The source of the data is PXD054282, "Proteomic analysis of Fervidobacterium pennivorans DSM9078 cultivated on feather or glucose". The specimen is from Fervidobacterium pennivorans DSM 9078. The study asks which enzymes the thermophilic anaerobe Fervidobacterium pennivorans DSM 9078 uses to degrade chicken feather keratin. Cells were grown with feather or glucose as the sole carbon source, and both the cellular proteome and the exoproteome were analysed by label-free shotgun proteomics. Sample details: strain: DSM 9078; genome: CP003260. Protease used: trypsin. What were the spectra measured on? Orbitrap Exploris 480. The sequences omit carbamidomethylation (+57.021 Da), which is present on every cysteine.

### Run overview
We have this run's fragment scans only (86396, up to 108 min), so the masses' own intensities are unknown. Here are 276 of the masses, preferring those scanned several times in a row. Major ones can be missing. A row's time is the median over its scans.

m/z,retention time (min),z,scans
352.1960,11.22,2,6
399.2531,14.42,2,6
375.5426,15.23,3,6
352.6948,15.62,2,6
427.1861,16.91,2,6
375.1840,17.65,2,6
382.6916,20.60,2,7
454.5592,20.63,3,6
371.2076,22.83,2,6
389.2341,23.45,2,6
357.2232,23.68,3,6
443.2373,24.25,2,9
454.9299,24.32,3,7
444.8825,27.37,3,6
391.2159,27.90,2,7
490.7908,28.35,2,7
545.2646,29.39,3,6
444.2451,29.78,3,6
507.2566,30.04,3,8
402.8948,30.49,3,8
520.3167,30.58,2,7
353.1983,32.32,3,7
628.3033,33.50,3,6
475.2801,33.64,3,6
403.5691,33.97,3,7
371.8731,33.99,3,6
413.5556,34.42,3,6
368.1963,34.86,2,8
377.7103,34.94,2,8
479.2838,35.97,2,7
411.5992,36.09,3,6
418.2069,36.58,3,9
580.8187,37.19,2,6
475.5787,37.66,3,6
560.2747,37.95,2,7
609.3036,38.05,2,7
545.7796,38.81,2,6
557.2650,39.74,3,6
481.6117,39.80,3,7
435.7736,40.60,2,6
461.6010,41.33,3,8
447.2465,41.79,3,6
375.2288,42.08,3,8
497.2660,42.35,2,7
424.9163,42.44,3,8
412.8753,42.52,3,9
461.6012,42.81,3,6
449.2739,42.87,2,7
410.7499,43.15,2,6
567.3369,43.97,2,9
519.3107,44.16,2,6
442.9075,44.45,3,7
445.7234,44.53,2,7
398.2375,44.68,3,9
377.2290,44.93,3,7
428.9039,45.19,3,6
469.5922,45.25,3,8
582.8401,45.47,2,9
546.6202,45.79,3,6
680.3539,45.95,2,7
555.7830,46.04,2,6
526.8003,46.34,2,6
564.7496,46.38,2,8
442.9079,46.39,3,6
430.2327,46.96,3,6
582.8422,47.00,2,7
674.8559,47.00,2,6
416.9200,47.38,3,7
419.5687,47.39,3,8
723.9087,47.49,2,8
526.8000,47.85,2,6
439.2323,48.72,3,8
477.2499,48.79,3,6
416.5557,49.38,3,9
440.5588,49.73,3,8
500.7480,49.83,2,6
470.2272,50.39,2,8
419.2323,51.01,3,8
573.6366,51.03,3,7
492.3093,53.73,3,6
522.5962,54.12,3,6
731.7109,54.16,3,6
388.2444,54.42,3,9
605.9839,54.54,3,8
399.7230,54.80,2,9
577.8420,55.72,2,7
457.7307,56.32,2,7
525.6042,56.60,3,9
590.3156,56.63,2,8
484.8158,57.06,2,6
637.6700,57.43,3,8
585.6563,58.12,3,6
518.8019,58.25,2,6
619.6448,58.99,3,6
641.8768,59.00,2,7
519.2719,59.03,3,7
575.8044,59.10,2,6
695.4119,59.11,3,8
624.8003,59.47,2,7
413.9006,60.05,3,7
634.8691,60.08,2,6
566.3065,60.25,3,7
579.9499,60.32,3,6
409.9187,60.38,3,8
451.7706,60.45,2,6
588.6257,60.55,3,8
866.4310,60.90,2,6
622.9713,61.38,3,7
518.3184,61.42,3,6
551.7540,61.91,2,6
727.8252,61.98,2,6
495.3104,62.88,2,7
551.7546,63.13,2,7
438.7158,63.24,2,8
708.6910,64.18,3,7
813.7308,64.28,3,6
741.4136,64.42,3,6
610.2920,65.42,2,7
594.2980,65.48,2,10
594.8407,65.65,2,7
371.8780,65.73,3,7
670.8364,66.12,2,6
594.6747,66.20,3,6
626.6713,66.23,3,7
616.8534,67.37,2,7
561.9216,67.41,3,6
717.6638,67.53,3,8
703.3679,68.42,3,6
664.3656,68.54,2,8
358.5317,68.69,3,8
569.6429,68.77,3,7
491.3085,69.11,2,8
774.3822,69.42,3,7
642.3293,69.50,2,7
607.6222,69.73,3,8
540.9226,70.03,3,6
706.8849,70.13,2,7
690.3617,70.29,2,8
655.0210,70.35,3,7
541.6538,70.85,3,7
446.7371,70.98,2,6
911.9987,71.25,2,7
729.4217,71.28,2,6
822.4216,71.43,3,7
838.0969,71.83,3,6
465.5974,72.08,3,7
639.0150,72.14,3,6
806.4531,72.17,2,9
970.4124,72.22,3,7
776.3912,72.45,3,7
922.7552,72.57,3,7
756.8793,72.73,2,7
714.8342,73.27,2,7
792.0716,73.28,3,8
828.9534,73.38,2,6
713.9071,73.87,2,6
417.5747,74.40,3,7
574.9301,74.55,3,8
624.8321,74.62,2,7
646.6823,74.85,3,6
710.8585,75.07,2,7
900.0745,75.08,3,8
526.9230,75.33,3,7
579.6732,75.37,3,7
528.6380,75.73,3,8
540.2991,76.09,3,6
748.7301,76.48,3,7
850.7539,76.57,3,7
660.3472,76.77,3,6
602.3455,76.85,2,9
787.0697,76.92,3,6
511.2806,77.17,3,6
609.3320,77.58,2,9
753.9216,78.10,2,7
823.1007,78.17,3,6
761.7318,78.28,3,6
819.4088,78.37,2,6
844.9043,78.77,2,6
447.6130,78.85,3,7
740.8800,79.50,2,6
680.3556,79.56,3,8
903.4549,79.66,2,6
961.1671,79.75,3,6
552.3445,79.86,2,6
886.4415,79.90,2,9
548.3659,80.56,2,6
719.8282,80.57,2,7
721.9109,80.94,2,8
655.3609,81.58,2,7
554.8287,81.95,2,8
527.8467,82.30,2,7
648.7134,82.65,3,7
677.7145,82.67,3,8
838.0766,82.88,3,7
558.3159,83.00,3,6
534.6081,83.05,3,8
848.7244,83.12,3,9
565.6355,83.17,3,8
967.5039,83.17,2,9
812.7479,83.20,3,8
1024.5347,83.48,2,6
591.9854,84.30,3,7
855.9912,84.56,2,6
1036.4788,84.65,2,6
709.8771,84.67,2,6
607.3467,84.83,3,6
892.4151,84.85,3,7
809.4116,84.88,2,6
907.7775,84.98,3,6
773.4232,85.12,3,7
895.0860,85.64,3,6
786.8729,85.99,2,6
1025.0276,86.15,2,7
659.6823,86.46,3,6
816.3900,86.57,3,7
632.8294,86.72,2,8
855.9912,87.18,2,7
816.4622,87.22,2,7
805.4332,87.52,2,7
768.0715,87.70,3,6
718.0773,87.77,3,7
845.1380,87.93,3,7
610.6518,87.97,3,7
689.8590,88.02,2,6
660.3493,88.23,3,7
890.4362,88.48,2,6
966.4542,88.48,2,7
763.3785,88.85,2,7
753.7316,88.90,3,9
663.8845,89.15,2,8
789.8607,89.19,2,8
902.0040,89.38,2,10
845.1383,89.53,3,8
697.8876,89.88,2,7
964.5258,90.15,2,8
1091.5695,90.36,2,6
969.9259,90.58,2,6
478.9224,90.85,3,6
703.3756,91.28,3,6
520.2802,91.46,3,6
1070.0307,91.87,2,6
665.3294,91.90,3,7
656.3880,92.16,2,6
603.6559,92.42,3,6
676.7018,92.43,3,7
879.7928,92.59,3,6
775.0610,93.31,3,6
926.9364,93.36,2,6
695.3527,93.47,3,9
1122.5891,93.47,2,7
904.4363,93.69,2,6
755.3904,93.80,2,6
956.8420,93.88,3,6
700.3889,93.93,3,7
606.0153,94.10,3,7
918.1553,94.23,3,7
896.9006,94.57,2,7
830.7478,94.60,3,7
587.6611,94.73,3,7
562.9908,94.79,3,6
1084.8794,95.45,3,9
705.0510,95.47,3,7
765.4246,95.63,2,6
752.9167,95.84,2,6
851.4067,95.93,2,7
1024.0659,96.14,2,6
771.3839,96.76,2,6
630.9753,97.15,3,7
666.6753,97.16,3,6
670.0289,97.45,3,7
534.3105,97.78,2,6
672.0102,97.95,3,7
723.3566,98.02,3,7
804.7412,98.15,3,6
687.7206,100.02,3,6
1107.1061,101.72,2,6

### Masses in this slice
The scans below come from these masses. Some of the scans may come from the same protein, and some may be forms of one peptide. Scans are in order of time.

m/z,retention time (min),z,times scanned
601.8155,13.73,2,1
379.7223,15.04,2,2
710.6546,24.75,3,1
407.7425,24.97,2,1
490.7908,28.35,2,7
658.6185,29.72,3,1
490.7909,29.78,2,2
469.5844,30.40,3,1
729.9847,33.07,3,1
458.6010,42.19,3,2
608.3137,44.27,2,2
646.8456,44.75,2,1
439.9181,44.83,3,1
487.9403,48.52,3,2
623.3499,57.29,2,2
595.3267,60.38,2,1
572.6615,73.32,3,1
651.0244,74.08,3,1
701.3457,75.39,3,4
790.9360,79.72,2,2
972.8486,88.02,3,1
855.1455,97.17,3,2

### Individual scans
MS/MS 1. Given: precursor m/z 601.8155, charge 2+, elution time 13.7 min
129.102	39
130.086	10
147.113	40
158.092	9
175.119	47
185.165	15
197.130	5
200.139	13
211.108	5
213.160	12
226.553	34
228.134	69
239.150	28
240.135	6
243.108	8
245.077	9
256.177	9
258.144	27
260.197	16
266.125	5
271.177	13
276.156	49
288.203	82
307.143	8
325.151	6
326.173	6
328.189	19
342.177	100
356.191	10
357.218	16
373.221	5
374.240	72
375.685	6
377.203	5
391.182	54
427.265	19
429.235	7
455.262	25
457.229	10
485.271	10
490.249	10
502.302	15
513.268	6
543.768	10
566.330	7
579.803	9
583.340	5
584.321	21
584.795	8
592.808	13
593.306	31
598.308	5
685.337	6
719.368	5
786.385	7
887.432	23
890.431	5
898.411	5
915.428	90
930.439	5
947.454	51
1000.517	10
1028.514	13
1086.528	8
Matched peaks:
- 175.119: y1
- 288.203: y2
- 719.368: y6
- 890.431: y8
- 947.454: y9
- 256.177: b2
- 598.308: b6
- 685.337: b7
- 786.385: b8
- 915.428: b9
- 1028.514: b10
- 158.092: y1-17
- 271.177: y2-17
- 1086.528: y10-17
- 543.768: y10-17(2+)
- 239.150: b2-17
- 887.432: a9
- 1000.517: a10
- 592.808: p-18(2+)
- 593.306: p-17(2+)
Interpretation: VRGGNNSTEIR (confident)

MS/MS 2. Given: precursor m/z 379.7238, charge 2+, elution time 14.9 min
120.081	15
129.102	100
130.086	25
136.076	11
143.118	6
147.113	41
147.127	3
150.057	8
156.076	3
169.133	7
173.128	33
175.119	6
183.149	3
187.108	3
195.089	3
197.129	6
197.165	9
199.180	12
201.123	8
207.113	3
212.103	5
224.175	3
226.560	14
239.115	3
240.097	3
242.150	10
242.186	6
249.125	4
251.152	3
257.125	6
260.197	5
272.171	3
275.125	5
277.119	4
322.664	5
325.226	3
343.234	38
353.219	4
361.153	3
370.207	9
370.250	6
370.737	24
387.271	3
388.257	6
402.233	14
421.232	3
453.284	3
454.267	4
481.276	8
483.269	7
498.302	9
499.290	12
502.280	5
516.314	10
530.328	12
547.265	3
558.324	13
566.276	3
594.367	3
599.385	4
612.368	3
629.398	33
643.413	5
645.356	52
Matched peaks:
- 147.113: y1
- 343.234: y3
- 558.324: y5
- 645.356: y6
- 201.123: b2
- 129.102: y1-18
- 130.086: y1-17
- 325.226: y3-18
- 453.284: y4-18
- 454.267: y4-17
- 173.128: a2
Interpretation: ISSQPVK (probable)

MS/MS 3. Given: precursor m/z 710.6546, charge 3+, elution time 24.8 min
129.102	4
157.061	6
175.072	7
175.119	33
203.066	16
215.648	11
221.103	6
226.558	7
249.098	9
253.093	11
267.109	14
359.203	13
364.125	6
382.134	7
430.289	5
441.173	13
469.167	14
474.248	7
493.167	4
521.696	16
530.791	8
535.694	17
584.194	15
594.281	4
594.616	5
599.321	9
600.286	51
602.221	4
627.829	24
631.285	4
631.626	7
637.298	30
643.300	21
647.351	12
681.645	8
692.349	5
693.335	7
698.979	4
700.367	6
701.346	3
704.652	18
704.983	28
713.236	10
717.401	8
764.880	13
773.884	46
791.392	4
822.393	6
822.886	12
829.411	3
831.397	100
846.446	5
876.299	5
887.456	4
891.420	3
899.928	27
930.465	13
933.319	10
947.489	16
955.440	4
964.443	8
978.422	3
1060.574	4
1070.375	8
Matched peaks:
- 175.119: y1
- 430.289: y3
- 215.648: y3(2+)
- 717.401: y6
- 359.203: y6(2+)
- 846.446: y7
- 947.489: y8
- 474.248: y8(2+)
- 1060.574: y9
- 530.791: y9(2+)
- 599.321: y10(2+)
- 627.829: y11(2+)
- 773.884: y13(2+)
- 831.397: y14(2+)
- 899.928: y15(2+)
- 600.286: y15(3+)
- 964.443: y16(2+)
- 643.300: y16(3+)
- 681.645: y17(3+)
- 203.066: b2
- 469.167: b4
- 584.194: b5
- 713.236: b6
- 876.299: b7
- 933.319: b8
- 1070.375: b9
- 535.694: b9(2+)
- 978.422: b17(2+)
- 700.367: y6-17
- 829.411: y7-17
- 930.465: y8-17
- 764.880: y13-18(2+)
- 822.393: y14-18(2+)
- 822.886: y14-17(2+)
- 891.420: y15-17(2+)
- 955.440: y16-18(2+)
- 175.072: a2
- 441.173: a4
- 704.652: p-18(3+)
- 704.983: p-17(3+)
- 249.098: internal EH-18
- 253.093: internal HD
- 267.109: internal EH
- 364.125: internal DEH-18
- 382.134: internal DEH
Interpretation: SDEHDEYGHITESAEVRR (confident)

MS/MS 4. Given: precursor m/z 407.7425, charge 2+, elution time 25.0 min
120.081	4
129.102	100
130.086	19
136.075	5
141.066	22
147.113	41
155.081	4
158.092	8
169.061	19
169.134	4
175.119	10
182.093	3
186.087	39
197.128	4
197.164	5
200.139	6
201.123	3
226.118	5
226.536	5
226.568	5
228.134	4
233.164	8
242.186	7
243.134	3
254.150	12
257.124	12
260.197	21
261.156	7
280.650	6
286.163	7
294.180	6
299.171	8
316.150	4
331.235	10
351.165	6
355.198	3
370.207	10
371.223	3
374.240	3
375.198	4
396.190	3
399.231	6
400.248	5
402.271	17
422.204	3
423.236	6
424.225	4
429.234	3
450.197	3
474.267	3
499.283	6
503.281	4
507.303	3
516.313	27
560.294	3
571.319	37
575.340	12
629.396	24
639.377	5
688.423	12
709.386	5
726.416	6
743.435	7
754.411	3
Matched peaks:
- 147.113: y1
- 260.197: y2
- 331.235: y3
- 402.271: y4
- 516.313: y5
- 629.396: y6
- 743.435: y7
- 186.087: b2
- 299.171: b3
- 129.102: y1-18
- 130.086: y1-17
- 242.186: y2-18
- 499.283: y5-17
- 726.416: y7-17
- 169.061: b2-17
- 396.190: b4-17
- 158.092: a2
- 399.231: p-17(2+)
- 257.124: internal NAA
- 370.207: internal INAA
Interpretation: ANINAALK (confident)

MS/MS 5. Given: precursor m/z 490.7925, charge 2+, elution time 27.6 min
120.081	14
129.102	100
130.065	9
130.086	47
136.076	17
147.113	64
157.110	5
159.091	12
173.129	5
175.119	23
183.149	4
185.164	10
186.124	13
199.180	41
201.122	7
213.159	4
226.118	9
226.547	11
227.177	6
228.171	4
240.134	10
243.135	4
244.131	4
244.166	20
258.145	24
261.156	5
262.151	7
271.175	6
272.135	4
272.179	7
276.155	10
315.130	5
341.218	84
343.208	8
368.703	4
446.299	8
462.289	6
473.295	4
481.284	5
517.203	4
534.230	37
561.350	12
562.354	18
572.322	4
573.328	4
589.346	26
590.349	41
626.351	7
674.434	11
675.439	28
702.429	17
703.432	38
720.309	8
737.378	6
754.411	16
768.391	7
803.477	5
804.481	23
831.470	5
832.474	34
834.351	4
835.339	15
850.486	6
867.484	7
Matched peaks:
- 147.113: y1
- 244.166: y2
- 341.218: y3
- 626.351: y6
- 754.411: y7
- 227.177: b2
- 129.102: y1-18
- 130.086: y1-17
- 737.378: y7-17
- 368.703: y7-18(2+)
- 199.180: a2
- 315.130: internal QDA
Interpretation: IIQDAVPPK (confident)

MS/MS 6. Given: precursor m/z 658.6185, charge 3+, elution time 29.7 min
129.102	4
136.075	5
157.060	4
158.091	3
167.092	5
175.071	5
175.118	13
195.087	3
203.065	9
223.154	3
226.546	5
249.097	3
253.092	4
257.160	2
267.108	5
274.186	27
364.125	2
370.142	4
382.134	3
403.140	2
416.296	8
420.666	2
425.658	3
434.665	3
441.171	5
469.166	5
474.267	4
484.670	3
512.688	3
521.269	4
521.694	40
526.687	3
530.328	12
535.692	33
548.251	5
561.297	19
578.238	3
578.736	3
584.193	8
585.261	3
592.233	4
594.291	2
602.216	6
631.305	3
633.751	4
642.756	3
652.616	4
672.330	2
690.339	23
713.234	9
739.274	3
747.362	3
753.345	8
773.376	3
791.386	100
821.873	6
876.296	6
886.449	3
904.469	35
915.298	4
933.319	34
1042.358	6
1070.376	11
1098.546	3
Against scan 3, this peptide measures about 156.11 Da lighter. Shared peaks include that scan's b4, b5, b6, b7, b8, b9, b9(2+) and y1. Moved by the same mass: scan 3's y3 to 274.186 (y2 here), y6 to 561.297 (y5 here), y7 to 690.339 (y6 here), y8 to 791.386 (y7 here), y9 to 904.469 (y8 here).
Matched peaks:
- 175.118: y1
- 274.186: y2
- 474.267: y4
- 561.297: y5
- 690.339: y6
- 791.386: y7
- 904.469: y8
- 521.269: y9(2+)
- 1098.546: y10
- 631.305: y11(2+)
- 753.345: y13(2+)
- 821.873: y14(2+)
- 548.251: y14(3+)
- 203.065: b2
- 469.166: b4
- 584.193: b5
- 713.234: b6
- 876.296: b7
- 933.319: b8
- 1070.376: b9
- 535.692: b9(2+)
- 592.233: b10(2+)
- 642.756: b11(2+)
- 158.091: y1-17
- 257.160: y2-17
- 672.330: y6-18
- 773.376: y7-18
- 526.687: b9-18(2+)
- 633.751: b11-18(2+)
- 175.071: a2
- 441.171: a4
- 652.616: p-18(3+)
- 167.092: internal GH-28
- 195.087: internal GH
- 249.097: internal EH-18
- 253.092: internal HD
- 267.108: internal EH
- 364.125: internal DEH-18
- 382.134: internal DEH
- 136.075: immonium Y
Interpretation: SDEHDEYGHITESAEVR (confident)

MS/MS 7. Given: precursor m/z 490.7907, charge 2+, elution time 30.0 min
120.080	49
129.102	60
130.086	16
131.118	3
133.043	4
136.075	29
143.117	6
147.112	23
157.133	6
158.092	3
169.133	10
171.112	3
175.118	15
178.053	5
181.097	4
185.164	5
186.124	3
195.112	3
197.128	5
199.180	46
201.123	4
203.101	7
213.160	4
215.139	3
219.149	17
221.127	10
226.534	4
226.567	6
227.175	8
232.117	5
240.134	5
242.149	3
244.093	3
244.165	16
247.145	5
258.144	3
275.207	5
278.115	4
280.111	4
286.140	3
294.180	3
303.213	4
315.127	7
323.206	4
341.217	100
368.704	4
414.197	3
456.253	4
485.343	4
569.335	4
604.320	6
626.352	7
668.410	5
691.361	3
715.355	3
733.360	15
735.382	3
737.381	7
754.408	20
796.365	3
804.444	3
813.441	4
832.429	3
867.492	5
The same precursor as scan 5, but 2 min later. The peaks in common include that scan's b2, y1, y2, y3, y6 and y7.
Matched peaks:
- 147.112: y1
- 244.165: y2
- 341.217: y3
- 626.352: y6
- 754.408: y7
- 867.492: y8
- 227.175: b2
- 129.102: y1-18
- 130.086: y1-17
- 323.206: y3-18
- 737.381: y7-17
- 368.704: y7-18(2+)
- 199.180: a2
- 286.140: internal DAV
- 294.180: internal VPP
- 315.127: internal QDA
- 414.197: internal QDAV
Interpretation: IIQDAVPPK (confident)

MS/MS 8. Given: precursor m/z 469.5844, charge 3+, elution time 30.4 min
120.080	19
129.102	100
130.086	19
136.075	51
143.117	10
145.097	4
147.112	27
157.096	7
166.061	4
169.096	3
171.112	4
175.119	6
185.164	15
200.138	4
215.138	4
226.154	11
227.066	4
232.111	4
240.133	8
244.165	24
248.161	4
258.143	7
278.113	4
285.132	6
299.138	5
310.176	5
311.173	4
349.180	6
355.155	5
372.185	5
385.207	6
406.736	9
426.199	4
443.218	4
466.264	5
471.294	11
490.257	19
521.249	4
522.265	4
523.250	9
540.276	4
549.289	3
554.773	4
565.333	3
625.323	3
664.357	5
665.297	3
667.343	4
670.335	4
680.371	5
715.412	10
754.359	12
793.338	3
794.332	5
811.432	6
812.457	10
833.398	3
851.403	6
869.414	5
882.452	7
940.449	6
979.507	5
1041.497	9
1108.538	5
Matched peaks:
- 147.112: y1
- 248.161: y2
- 466.264: y4
- 565.333: y5
- 1108.538: y10
- 554.773: y10(2+)
- 171.112: b2
- 129.102: y1-18
- 130.086: y1-17
- 540.276: b6-18
- 143.117: a2
- 120.080: immonium F
Interpretation: VAKDSGFHVFATK (confident)

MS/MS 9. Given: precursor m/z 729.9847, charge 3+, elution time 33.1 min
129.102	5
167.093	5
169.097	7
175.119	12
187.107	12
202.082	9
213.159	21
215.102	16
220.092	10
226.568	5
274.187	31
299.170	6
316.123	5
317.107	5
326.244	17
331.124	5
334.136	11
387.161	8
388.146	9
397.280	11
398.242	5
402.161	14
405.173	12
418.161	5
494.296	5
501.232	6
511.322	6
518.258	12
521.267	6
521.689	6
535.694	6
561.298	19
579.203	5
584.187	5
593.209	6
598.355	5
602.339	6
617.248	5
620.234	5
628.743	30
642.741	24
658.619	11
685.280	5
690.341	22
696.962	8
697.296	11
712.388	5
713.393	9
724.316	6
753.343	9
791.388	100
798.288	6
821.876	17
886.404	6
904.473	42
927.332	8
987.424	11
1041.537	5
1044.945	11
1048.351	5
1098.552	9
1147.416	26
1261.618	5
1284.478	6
Relative to scan 6, this peptide measures about 214.10 Da heavier. The peaks in common include scan 6's y5, y6, y7, y8, y9(2+), y10, y13(2+) and y14(2+). Shifted by that mass, divided by the ion's charge: scan 6's b5 to 798.288 (b7 here), b6 to 927.332 (b8 here), b8 to 1147.416 (b10 here), b9 to 1284.478 (b11 here), b9(2+) to 642.741 (b11(2+) here).
Matched peaks:
- 175.119: y1
- 274.187: y2
- 561.298: y5
- 690.341: y6
- 791.388: y7
- 904.473: y8
- 1041.537: y9
- 521.267: y9(2+)
- 1098.552: y10
- 1261.618: y11
- 753.343: y13(2+)
- 821.876: y14(2+)
- 886.404: y15(2+)
- 987.424: y17(2+)
- 658.619: y17(3+)
- 1044.945: y18(2+)
- 696.962: y18(3+)
- 215.102: b2
- 798.288: b7
- 927.332: b8
- 1147.416: b10
- 1284.478: b11
- 642.741: b11(2+)
- 187.107: a2
- 724.316: p-17(3+)
- 697.296: y18(3+) isotope
Interpretation: VDSDEHDEYGHITESAEVR (confident)

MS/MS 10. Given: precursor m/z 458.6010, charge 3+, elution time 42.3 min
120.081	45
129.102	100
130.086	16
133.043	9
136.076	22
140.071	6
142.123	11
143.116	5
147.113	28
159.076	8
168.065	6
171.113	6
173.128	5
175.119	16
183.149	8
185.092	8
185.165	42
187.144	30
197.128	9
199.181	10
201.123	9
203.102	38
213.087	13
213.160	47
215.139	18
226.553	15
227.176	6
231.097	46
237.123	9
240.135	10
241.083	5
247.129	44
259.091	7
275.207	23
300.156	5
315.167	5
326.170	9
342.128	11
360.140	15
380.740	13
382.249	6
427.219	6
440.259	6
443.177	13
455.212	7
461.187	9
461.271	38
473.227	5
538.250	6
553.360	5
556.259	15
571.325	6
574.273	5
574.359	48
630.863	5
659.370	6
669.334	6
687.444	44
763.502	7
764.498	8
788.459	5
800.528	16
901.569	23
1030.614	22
Matched peaks:
- 147.113: y1
- 275.207: y2
- 461.271: y4
- 574.359: y5
- 687.444: y6
- 800.528: y7
- 901.569: y8
- 1030.614: y9
- 630.863: y11(2+)
- 215.139: b2
- 473.227: b4
- 574.273: b5
- 129.102: y1-18
- 130.086: y1-17
- 571.325: y10-18(2+)
- 197.128: b2-18
- 326.170: b3-18
- 455.212: b4-18
- 556.259: b5-18
- 669.334: b6-18
- 187.144: a2
- 300.156: internal LGE
- 315.167: internal GEK
- 342.128: internal TEE-18
- 360.140: internal TEE
- 461.187: internal TEET
Interpretation: ITEETIILGEKK (confident)

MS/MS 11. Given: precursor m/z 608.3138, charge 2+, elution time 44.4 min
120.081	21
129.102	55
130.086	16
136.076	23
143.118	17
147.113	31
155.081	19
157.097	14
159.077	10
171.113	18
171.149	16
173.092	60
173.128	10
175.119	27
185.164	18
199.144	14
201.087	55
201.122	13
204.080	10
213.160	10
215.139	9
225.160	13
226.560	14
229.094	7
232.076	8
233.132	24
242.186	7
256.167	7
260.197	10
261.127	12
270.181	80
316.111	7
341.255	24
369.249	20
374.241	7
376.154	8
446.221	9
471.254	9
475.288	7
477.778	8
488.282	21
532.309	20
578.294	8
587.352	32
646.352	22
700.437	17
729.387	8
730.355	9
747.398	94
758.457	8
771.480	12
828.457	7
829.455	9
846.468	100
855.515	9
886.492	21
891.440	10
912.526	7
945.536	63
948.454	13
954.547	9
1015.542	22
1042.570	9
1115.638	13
Matched peaks:
- 147.113: y1
- 260.197: y2
- 374.241: y3
- 488.282: y4
- 587.352: y5
- 700.437: y6
- 771.480: y7
- 886.492: y8
- 1015.542: y9
- 201.087: b2
- 129.102: y1-18
- 130.086: y1-17
- 242.186: y2-18
- 471.254: y4-17
- 173.092: a2
- 316.111: internal EDA
Interpretation: AEEDALVNNIK (confident)
Likely interfering peptide: VGIVVTNGGGTIK/2 at m/z 607.86, with b2 157.097, b3 270.181, b4 369.249, y5 475.288, y6 532.309, y7 646.352, y8 747.398, y9 846.468, y10 945.536, y12 1115.638

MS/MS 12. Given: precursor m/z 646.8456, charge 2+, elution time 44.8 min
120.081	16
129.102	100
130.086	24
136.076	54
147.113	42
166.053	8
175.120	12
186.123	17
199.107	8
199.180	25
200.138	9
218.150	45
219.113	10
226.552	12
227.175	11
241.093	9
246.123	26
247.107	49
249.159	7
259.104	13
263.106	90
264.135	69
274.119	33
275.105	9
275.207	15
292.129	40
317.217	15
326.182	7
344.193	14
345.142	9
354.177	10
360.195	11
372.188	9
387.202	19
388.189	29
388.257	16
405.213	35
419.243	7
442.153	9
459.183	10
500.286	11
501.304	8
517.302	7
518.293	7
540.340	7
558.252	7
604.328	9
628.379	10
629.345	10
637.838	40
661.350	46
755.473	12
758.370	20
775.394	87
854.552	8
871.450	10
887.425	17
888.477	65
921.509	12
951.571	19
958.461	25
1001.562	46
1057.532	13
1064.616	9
Matched peaks:
- 147.113: y1
- 218.150: y2
- 317.217: y3
- 388.257: y4
- 517.302: y5
- 604.328: y6
- 661.350: y7
- 775.394: y8
- 888.477: y9
- 1001.562: y10
- 292.129: b2
- 405.213: b3
- 518.293: b4
- 129.102: y1-18
- 130.086: y1-17
- 200.138: y2-18
- 871.450: y9-17
- 274.119: b2-18
- 275.105: b2-17
- 387.202: b3-18
- 388.189: b3-17
- 500.286: b4-18
- 887.425: b8-18
- 958.461: b9-18
- 1057.532: b10-18
- 264.135: a2
- 637.838: p-18(2+)
- 199.180: internal LL-28
- 227.175: internal LL
- 241.093: internal NGS-18
- 259.104: internal NGS
- 345.142: internal GSEA
- 372.188: internal LNGS
- 136.076: immonium Y
Interpretation: QYLLNGSEAVAK (confident)

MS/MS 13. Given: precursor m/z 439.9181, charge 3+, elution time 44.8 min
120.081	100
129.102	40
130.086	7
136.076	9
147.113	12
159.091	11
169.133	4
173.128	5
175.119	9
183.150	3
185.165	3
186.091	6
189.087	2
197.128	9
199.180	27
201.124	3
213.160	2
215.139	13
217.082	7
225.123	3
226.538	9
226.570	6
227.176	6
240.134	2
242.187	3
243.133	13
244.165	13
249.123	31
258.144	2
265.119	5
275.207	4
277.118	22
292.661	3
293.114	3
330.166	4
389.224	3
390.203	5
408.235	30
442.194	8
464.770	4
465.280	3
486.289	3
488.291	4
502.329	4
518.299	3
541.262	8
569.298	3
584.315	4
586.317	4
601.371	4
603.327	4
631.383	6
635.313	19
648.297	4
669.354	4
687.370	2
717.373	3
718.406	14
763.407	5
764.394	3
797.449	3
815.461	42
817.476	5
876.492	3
Matched peaks:
- 147.113: y1
- 275.207: y2
- 502.329: y4
- 631.383: y5
- 718.406: y6
- 815.461: y7
- 408.235: y7(2+)
- 464.770: y8(2+)
- 277.118: b2
- 390.203: b3
- 687.370: b6
- 586.317: b10(2+)
- 129.102: y1-18
- 130.086: y1-17
- 797.449: y7-18
- 669.354: b6-18
- 249.123: a2
- 189.087: internal SE-28
- 199.180: internal II-28
- 215.139: internal EI-28
- 217.082: internal SE
- 225.123: internal EI-18
- 227.176: internal II
- 243.133: internal EI
- 442.194: internal PSEQ
- 541.262: internal PSEQV
- 120.081: immonium F
Interpretation: FEIIPSEQVKK (confident)

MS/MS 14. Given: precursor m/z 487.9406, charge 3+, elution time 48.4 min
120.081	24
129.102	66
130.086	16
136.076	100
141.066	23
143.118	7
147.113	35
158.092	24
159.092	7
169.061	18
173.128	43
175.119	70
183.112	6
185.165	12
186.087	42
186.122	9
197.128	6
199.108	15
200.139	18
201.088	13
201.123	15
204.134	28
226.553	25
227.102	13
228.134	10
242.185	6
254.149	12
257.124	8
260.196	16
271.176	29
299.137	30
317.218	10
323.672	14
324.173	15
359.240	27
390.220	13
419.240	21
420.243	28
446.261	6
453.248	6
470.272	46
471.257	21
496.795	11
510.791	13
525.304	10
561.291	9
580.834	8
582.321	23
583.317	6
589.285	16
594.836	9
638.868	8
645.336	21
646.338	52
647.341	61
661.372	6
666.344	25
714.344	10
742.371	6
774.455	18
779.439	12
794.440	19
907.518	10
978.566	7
Relative to scan 4, this peptide measures about 647.33 Da heavier. Recurring here: scan 4's b2 and y1. Shifted by that mass: scan 4's y2 to 907.518 (y8 here), y3 to 978.566 (y9 here).
Matched peaks:
- 147.113: y1
- 204.134: y2
- 317.218: y3
- 446.261: y4
- 666.344: y6
- 794.440: y7
- 907.518: y8
- 978.566: y9
- 525.304: y10(2+)
- 582.321: y11(2+)
- 638.868: y12(2+)
- 186.087: b2
- 129.102: y1-18
- 130.086: y1-17
- 186.122: y2-18
- 169.061: b2-17
- 779.439: b8-17
- 390.220: b8-17(2+)
- 158.092: a2
- 271.176: a3
- 257.124: internal NAA
- 136.076: immonium Y
Interpretation: ANINAALKGYEIGK (confident)

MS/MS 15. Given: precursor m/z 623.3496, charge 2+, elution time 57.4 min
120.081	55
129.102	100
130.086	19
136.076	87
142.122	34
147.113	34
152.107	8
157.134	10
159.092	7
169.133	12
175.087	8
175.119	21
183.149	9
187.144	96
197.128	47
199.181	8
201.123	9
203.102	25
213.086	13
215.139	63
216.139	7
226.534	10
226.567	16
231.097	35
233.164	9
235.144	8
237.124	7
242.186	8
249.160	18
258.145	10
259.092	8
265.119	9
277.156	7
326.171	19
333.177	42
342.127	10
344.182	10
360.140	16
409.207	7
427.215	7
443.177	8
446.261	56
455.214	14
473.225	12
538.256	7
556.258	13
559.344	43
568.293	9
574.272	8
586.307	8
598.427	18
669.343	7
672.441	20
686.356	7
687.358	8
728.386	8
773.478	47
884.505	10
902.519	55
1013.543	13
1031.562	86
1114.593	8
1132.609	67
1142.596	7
Compared with scan 10, the neutral mass is about 128.10 Da lighter. Shared peaks include that scan's b2, b4, b5 and y1. Shifted by that mass: that scan's y4 to 333.177 (y3 here), y5 to 446.261 (y4 here), y6 to 559.344 (y5 here), y8 to 773.478 (y7 here), y9 to 902.519 (y8 here).
Matched peaks:
- 147.113: y1
- 333.177: y3
- 446.261: y4
- 559.344: y5
- 773.478: y7
- 902.519: y8
- 1031.562: y9
- 1132.609: y10
- 215.139: b2
- 344.182: b3
- 473.225: b4
- 574.272: b5
- 687.358: b6
- 129.102: y1-18
- 130.086: y1-17
- 258.145: y2-18
- 884.505: y8-18
- 1013.543: y9-18
- 1114.593: y10-18
- 197.128: b2-18
- 326.171: b3-18
- 455.214: b4-18
- 556.258: b5-18
- 669.343: b6-18
- 187.144: a2
- 203.102: internal TE-28
- 213.086: internal TE-18
- 231.097: internal TE
- 259.092: internal EE
- 342.127: internal TEE-18
- 360.140: internal TEE
Interpretation: ITEETIILGEK (confident)

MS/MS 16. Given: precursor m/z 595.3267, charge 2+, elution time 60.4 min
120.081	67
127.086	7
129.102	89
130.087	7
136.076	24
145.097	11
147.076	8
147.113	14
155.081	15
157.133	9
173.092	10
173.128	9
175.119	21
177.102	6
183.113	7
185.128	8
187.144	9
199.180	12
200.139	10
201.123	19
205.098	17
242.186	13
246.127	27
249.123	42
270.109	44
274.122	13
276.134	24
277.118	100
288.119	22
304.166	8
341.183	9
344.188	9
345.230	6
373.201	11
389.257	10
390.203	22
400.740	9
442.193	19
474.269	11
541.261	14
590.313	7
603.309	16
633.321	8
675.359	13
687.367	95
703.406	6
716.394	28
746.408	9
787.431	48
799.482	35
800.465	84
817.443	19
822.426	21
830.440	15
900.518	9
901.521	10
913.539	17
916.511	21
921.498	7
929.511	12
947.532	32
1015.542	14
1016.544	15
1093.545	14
Against scan 13, this peptide measures about 128.09 Da lighter. The peaks in common include that scan's b2, b3, b6 and y1. Moved by the same mass, divided by the ion's charge: that scan's y6 to 590.313 (y5 here), y7(2+) to 344.188 (y6(2+) here).
Matched peaks:
- 147.113: y1
- 590.313: y5
- 344.188: y6(2+)
- 800.465: y7
- 913.539: y8
- 277.118: b2
- 390.203: b3
- 687.367: b6
- 129.102: y1-18
- 130.087: y1-17
- 249.123: a2
- 442.193: internal PSEQ
- 541.261: internal PSEQV
- 120.081: immonium F
Interpretation: FEIIPSEQVK (confident)
Likely interfering peptide: ATDIALEELGR/2 at m/z 594.32, with b2 173.092, y1 175.119, b3 288.119, y4 474.269, y5 603.309, y6 716.394, y7 787.431, y8 900.518, y9 1015.542

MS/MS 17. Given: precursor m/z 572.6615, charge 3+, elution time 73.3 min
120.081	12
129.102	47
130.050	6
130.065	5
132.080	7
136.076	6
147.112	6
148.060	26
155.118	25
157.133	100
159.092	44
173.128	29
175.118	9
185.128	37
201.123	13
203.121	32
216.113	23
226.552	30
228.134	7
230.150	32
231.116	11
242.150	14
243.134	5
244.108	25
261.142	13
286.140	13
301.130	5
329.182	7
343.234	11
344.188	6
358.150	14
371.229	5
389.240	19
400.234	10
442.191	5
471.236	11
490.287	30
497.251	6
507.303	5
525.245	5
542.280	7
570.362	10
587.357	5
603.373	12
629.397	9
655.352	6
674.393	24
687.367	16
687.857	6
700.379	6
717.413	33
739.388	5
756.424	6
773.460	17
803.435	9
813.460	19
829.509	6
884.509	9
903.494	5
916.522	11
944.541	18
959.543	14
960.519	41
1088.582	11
Compared with scan 16, the neutral mass is about 526.32 Da heavier. Recurring here: that scan's y1 and y6(2+). Shifted by that mass: that scan's b2 to 803.435 (b7 here), b3 to 916.522 (b8 here).
Matched peaks:
- 147.112: y1
- 687.367: y6
- 344.188: y6(2+)
- 201.123: b2
- 371.229: b4
- 674.393: b6
- 803.435: b7
- 916.522: b8
- 129.102: y1-18
- 173.128: a2
- 230.150: a3
- 343.234: a4
- 120.081: immonium F
Interpretation: SLGLRFEIIPSEQVK (confident)
Likely interfering peptide: VMLGDIEWVSGQVKR/3 at m/z 572.97, with y1 175.118, b2 231.116, y5 587.357, y7 773.460, y8 959.543, y9 1088.582

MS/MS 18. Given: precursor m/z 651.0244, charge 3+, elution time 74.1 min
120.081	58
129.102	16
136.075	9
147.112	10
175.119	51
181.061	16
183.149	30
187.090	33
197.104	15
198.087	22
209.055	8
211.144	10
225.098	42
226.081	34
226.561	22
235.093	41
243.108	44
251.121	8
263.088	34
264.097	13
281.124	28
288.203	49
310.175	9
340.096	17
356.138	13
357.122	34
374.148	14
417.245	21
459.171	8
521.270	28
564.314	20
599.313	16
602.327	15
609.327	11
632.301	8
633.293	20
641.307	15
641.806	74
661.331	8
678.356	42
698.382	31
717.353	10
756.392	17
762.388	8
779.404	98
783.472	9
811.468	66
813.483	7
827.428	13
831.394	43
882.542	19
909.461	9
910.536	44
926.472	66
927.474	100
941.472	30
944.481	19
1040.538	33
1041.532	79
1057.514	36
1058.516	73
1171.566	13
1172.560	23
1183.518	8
Matched peaks:
- 175.119: y1
- 417.245: y3
- 602.327: y5
- 717.353: y6
- 831.394: y7
- 944.481: y8
- 1041.532: y9
- 521.270: y9(2+)
- 599.313: b5
- 698.382: b6
- 811.468: b7
- 910.536: b8
- 926.472: y8-18
- 783.472: a7
- 882.542: a8
Interpretation: VDRIDVLVPLNDNAIER (confident)

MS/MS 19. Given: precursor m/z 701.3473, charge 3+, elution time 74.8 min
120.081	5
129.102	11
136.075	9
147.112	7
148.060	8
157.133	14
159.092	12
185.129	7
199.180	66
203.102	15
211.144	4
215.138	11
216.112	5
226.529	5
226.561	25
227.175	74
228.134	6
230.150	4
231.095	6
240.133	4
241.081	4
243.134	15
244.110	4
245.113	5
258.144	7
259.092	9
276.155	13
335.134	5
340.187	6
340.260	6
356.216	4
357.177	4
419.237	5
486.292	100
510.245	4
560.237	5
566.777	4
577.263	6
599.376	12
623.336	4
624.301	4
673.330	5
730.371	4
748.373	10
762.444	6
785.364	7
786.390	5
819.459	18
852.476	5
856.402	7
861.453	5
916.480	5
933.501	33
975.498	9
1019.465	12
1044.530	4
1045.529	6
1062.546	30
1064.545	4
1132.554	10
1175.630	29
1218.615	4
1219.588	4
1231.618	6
Matched peaks:
- 419.237: y3
- 785.364: y7
- 856.402: y8
- 1019.465: y9
- 510.245: y9(2+)
- 1132.554: y10
- 566.777: y10(2+)
- 1231.618: y11
- 231.095: b2
- 203.102: a2
- 120.081: immonium F
- 136.075: immonium Y
Interpretation: TEQGDLNLVLYAGHGDFPR (probable)
Likely interfering peptide: ILLENGYIPIEK/2 at m/z 701.40, with y1 147.112, b2 227.175, y2 276.155, b3 340.260, y4 486.292, y5 599.376, y7 819.459, y8 933.501, y9 1062.546, y10 1175.630

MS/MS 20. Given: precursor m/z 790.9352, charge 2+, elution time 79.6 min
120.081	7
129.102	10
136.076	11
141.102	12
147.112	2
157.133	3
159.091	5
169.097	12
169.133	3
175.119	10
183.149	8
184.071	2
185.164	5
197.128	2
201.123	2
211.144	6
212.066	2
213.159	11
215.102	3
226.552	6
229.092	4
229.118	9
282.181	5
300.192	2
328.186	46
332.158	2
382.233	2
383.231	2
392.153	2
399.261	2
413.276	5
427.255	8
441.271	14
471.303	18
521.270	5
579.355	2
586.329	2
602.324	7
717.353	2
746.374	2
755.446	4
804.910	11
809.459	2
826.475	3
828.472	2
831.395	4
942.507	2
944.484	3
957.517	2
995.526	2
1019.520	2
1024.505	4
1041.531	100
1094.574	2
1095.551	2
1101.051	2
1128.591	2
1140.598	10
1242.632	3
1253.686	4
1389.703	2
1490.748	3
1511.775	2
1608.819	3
Against scan 18, this peptide measures about 370.20 Da lighter. The peaks in common include that scan's y1, y5, y6, y7, y8, y9 and y9(2+). Shifted by that mass: scan 18's b5 to 229.118 (b2 here), b6 to 328.186 (b3 here), b7 to 441.271 (b4 here).
Matched peaks:
- 175.119: y1
- 602.324: y5
- 717.353: y6
- 831.395: y7
- 944.484: y8
- 1041.531: y9
- 521.270: y9(2+)
- 1140.598: y10
- 1253.686: y11
- 229.118: b2
- 328.186: b3
- 441.271: b4
- 1024.505: y9-17
- 201.123: a2
- 300.192: a3
- 413.276: a4
- 169.133: internal VP-28
- 183.149: internal PL-28
- 185.164: internal VL-28
- 197.128: internal VP
- 211.144: internal PL
- 213.159: internal VL
- 215.102: internal DV
- 427.255: internal DVLV
Interpretation: IDVLVPLNDNAIER (confident)

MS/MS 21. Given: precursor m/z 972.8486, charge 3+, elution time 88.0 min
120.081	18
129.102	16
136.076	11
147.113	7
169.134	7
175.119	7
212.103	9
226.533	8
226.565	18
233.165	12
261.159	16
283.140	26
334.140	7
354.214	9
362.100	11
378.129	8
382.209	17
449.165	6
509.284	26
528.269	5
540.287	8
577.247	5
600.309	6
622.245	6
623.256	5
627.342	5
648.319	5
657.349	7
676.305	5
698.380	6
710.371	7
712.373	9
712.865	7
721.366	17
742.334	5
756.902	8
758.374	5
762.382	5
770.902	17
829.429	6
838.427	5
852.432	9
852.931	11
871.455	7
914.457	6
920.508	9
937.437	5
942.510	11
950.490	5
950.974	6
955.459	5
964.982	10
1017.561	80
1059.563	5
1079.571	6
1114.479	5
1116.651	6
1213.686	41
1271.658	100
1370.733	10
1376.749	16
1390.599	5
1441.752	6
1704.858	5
Matched peaks:
- 147.113: y1
- 710.371: y6
- 920.508: y8
- 1017.561: y9
- 509.284: y9(2+)
- 1213.686: y11
- 1376.749: y12
- 627.342: b6
- 698.380: b7
- 829.429: b8
- 942.510: b9
- 1079.571: b10
- 540.287: b10(2+)
- 721.366: b13(2+)
- 770.902: b14(2+)
- 852.432: b15(2+)
- 950.490: b17(2+)
- 129.102: y1-18
- 762.382: b14-17(2+)
- 120.081: immonium F
- 136.076: immonium Y
- 852.931: b15(2+) isotope
Interpretation: LGNKDVAMLHFSQVYPVPPIAESYLK (confident)

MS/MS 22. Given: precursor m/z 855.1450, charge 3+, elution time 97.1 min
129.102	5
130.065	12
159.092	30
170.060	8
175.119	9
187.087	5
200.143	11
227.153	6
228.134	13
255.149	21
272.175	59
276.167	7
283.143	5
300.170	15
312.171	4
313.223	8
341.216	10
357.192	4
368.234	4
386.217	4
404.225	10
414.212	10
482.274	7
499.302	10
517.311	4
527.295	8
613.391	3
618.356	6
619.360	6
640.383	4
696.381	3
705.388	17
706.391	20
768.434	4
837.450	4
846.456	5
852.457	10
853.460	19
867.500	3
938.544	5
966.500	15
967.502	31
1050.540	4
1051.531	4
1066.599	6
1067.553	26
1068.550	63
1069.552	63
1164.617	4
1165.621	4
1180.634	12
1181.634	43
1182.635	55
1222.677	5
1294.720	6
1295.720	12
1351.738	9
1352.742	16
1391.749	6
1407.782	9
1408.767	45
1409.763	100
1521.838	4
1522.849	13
Matched peaks:
- 175.119: y1
- 276.167: y2
- 768.434: y6
- 867.500: y7
- 938.544: y8
- 1066.599: y9
- 1222.677: y11
- 1407.782: y13
Interpretation: KSEISIVLSGAAGQGVQAVEHILTR (probable)
Likely interfering peptide: WLGGLLTNFSTIQTR/2 at m/z 853.96, with b2 300.170, b3 357.192, y3 404.225, b4 414.212, y4 517.311, b5 527.295, y5 618.356, b6 640.383, y6 705.388, y7 852.457, y8 966.500, y9 1067.553, y10 1180.634

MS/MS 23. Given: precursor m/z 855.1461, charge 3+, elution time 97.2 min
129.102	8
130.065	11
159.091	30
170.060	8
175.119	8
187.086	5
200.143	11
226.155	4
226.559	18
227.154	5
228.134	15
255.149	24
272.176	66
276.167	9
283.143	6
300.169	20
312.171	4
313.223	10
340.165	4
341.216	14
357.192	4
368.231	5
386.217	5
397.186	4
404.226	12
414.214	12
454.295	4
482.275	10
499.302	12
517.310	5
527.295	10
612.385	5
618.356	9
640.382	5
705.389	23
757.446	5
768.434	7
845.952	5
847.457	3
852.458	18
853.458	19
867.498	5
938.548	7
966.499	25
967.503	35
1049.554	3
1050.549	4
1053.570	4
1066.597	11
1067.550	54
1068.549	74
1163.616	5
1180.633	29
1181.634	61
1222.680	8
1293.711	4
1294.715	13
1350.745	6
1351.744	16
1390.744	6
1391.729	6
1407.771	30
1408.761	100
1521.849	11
The same precursor as scan 22 and at about the same time. Recurring here: that scan's y1, y2, y6, y7, y8, y9, y11 and y13.
Matched peaks:
- 175.119: y1
- 276.167: y2
- 768.434: y6
- 867.498: y7
- 938.548: y8
- 1066.597: y9
- 1222.680: y11
- 1350.745: y12
- 1407.771: y13
- 847.457: y17(2+)
- 1053.570: y21(2+)
- 757.446: b7
- 1049.554: y9-17
- 1390.744: y13-17
- 1050.549: y9-17 isotope
Interpretation: KSEISIVLSGAAGQGVQAVEHILTR (probable)
Likely interfering peptide: WLGGLLTNFSTIQTR/2 at m/z 853.96, with b2 300.169, b3 357.192, y3 404.226, b4 414.214, y4 517.310, b5 527.295, y5 618.356, b6 640.382, y6 705.389, y7 852.458, y8 966.499, y9 1067.550, y10 1180.633, y11 1293.711

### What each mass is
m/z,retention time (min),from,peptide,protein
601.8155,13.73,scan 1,VRGGNNSTEIR,"2-oxoacid:acceptor oxidoreductase, alpha subunit (H9UA99)"
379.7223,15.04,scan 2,ISSQPVK,"2-oxoacid:acceptor oxidoreductase, alpha subunit (H9UA99)"
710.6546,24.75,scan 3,SDEHDEYGHITESAEVRR,"2-oxoacid:acceptor oxidoreductase, alpha subunit (H9UA99)"
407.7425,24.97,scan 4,ANINAALK,"2-oxoacid:acceptor oxidoreductase, alpha subunit (H9UA99)"
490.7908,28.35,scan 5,IIQDAVPPK,"2-oxoacid:acceptor oxidoreductase, alpha subunit (H9UA99)"
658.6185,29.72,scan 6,SDEHDEYGHITESAEVR,"2-oxoacid:acceptor oxidoreductase, alpha subunit (H9UA99)"
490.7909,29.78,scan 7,IIQDAVPPK,"2-oxoacid:acceptor oxidoreductase, alpha subunit (H9UA99)"
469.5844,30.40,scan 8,VAKDSGFHVFATK,"2-oxoacid:acceptor oxidoreductase, alpha subunit (H9UA99)"
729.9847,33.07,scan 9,VDSDEHDEYGHITESAEVR,"2-oxoacid:acceptor oxidoreductase, alpha subunit (H9UA99)"
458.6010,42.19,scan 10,ITEETIILGEKK,"2-oxoacid:acceptor oxidoreductase, alpha subunit (H9UA99)"
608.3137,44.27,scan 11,AEEDALVNNIK,"2-oxoacid:acceptor oxidoreductase, alpha subunit (H9UA99)"
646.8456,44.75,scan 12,QYLLNGSEAVAK,"2-oxoacid:acceptor oxidoreductase, alpha subunit (H9UA99)"
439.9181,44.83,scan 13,FEIIPSEQVKK,"2-oxoacid:acceptor oxidoreductase, alpha subunit (H9UA99)"
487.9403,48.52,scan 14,ANINAALKGYEIGK,"2-oxoacid:acceptor oxidoreductase, alpha subunit (H9UA99)"
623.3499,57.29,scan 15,ITEETIILGEK,"2-oxoacid:acceptor oxidoreductase, alpha subunit (H9UA99)"
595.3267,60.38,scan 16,FEIIPSEQVK,"2-oxoacid:acceptor oxidoreductase, alpha subunit (H9UA99)"
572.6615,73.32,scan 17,SLGLRFEIIPSEQVK,"2-oxoacid:acceptor oxidoreductase, alpha subunit (H9UA99)"
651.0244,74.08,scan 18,VDRIDVLVPLNDNAIER,"2-oxoacid:acceptor oxidoreductase, alpha subunit (H9UA99)"
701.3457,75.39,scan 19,TEQGDLNLVLYAGHGDFPR,"2-oxoacid:acceptor oxidoreductase, alpha subunit (H9UA99)"
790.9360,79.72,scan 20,IDVLVPLNDNAIER,"2-oxoacid:acceptor oxidoreductase, alpha subunit (H9UA99)"
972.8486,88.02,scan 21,LGNKDVAMLHFSQVYPVPPIAESYLK,"2-oxoacid:acceptor oxidoreductase, alpha subunit (H9UA99)"
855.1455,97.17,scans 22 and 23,KSEISIVLSGAAGQGVQAVEHILTR,"2-oxoacid:acceptor oxidoreductase, alpha subunit (H9UA99)"

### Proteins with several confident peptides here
- Scans 1, 2, 3, 4, 5, 6, 7, 8, 9, 10, 11, 12, 13, 14, 15, 16, 17, 18, 19, 20, 21, 22 and 23: 21 peptides of 2-oxoacid:acceptor oxidoreductase, alpha subunit (Ferpe_0301, H9UA99). These scans cover residues 4-41, 47-64, 67-83, 88-99, 139-149, 162-203, 306-324, 412-431, 444-452 and 480-505 of its 560 residues.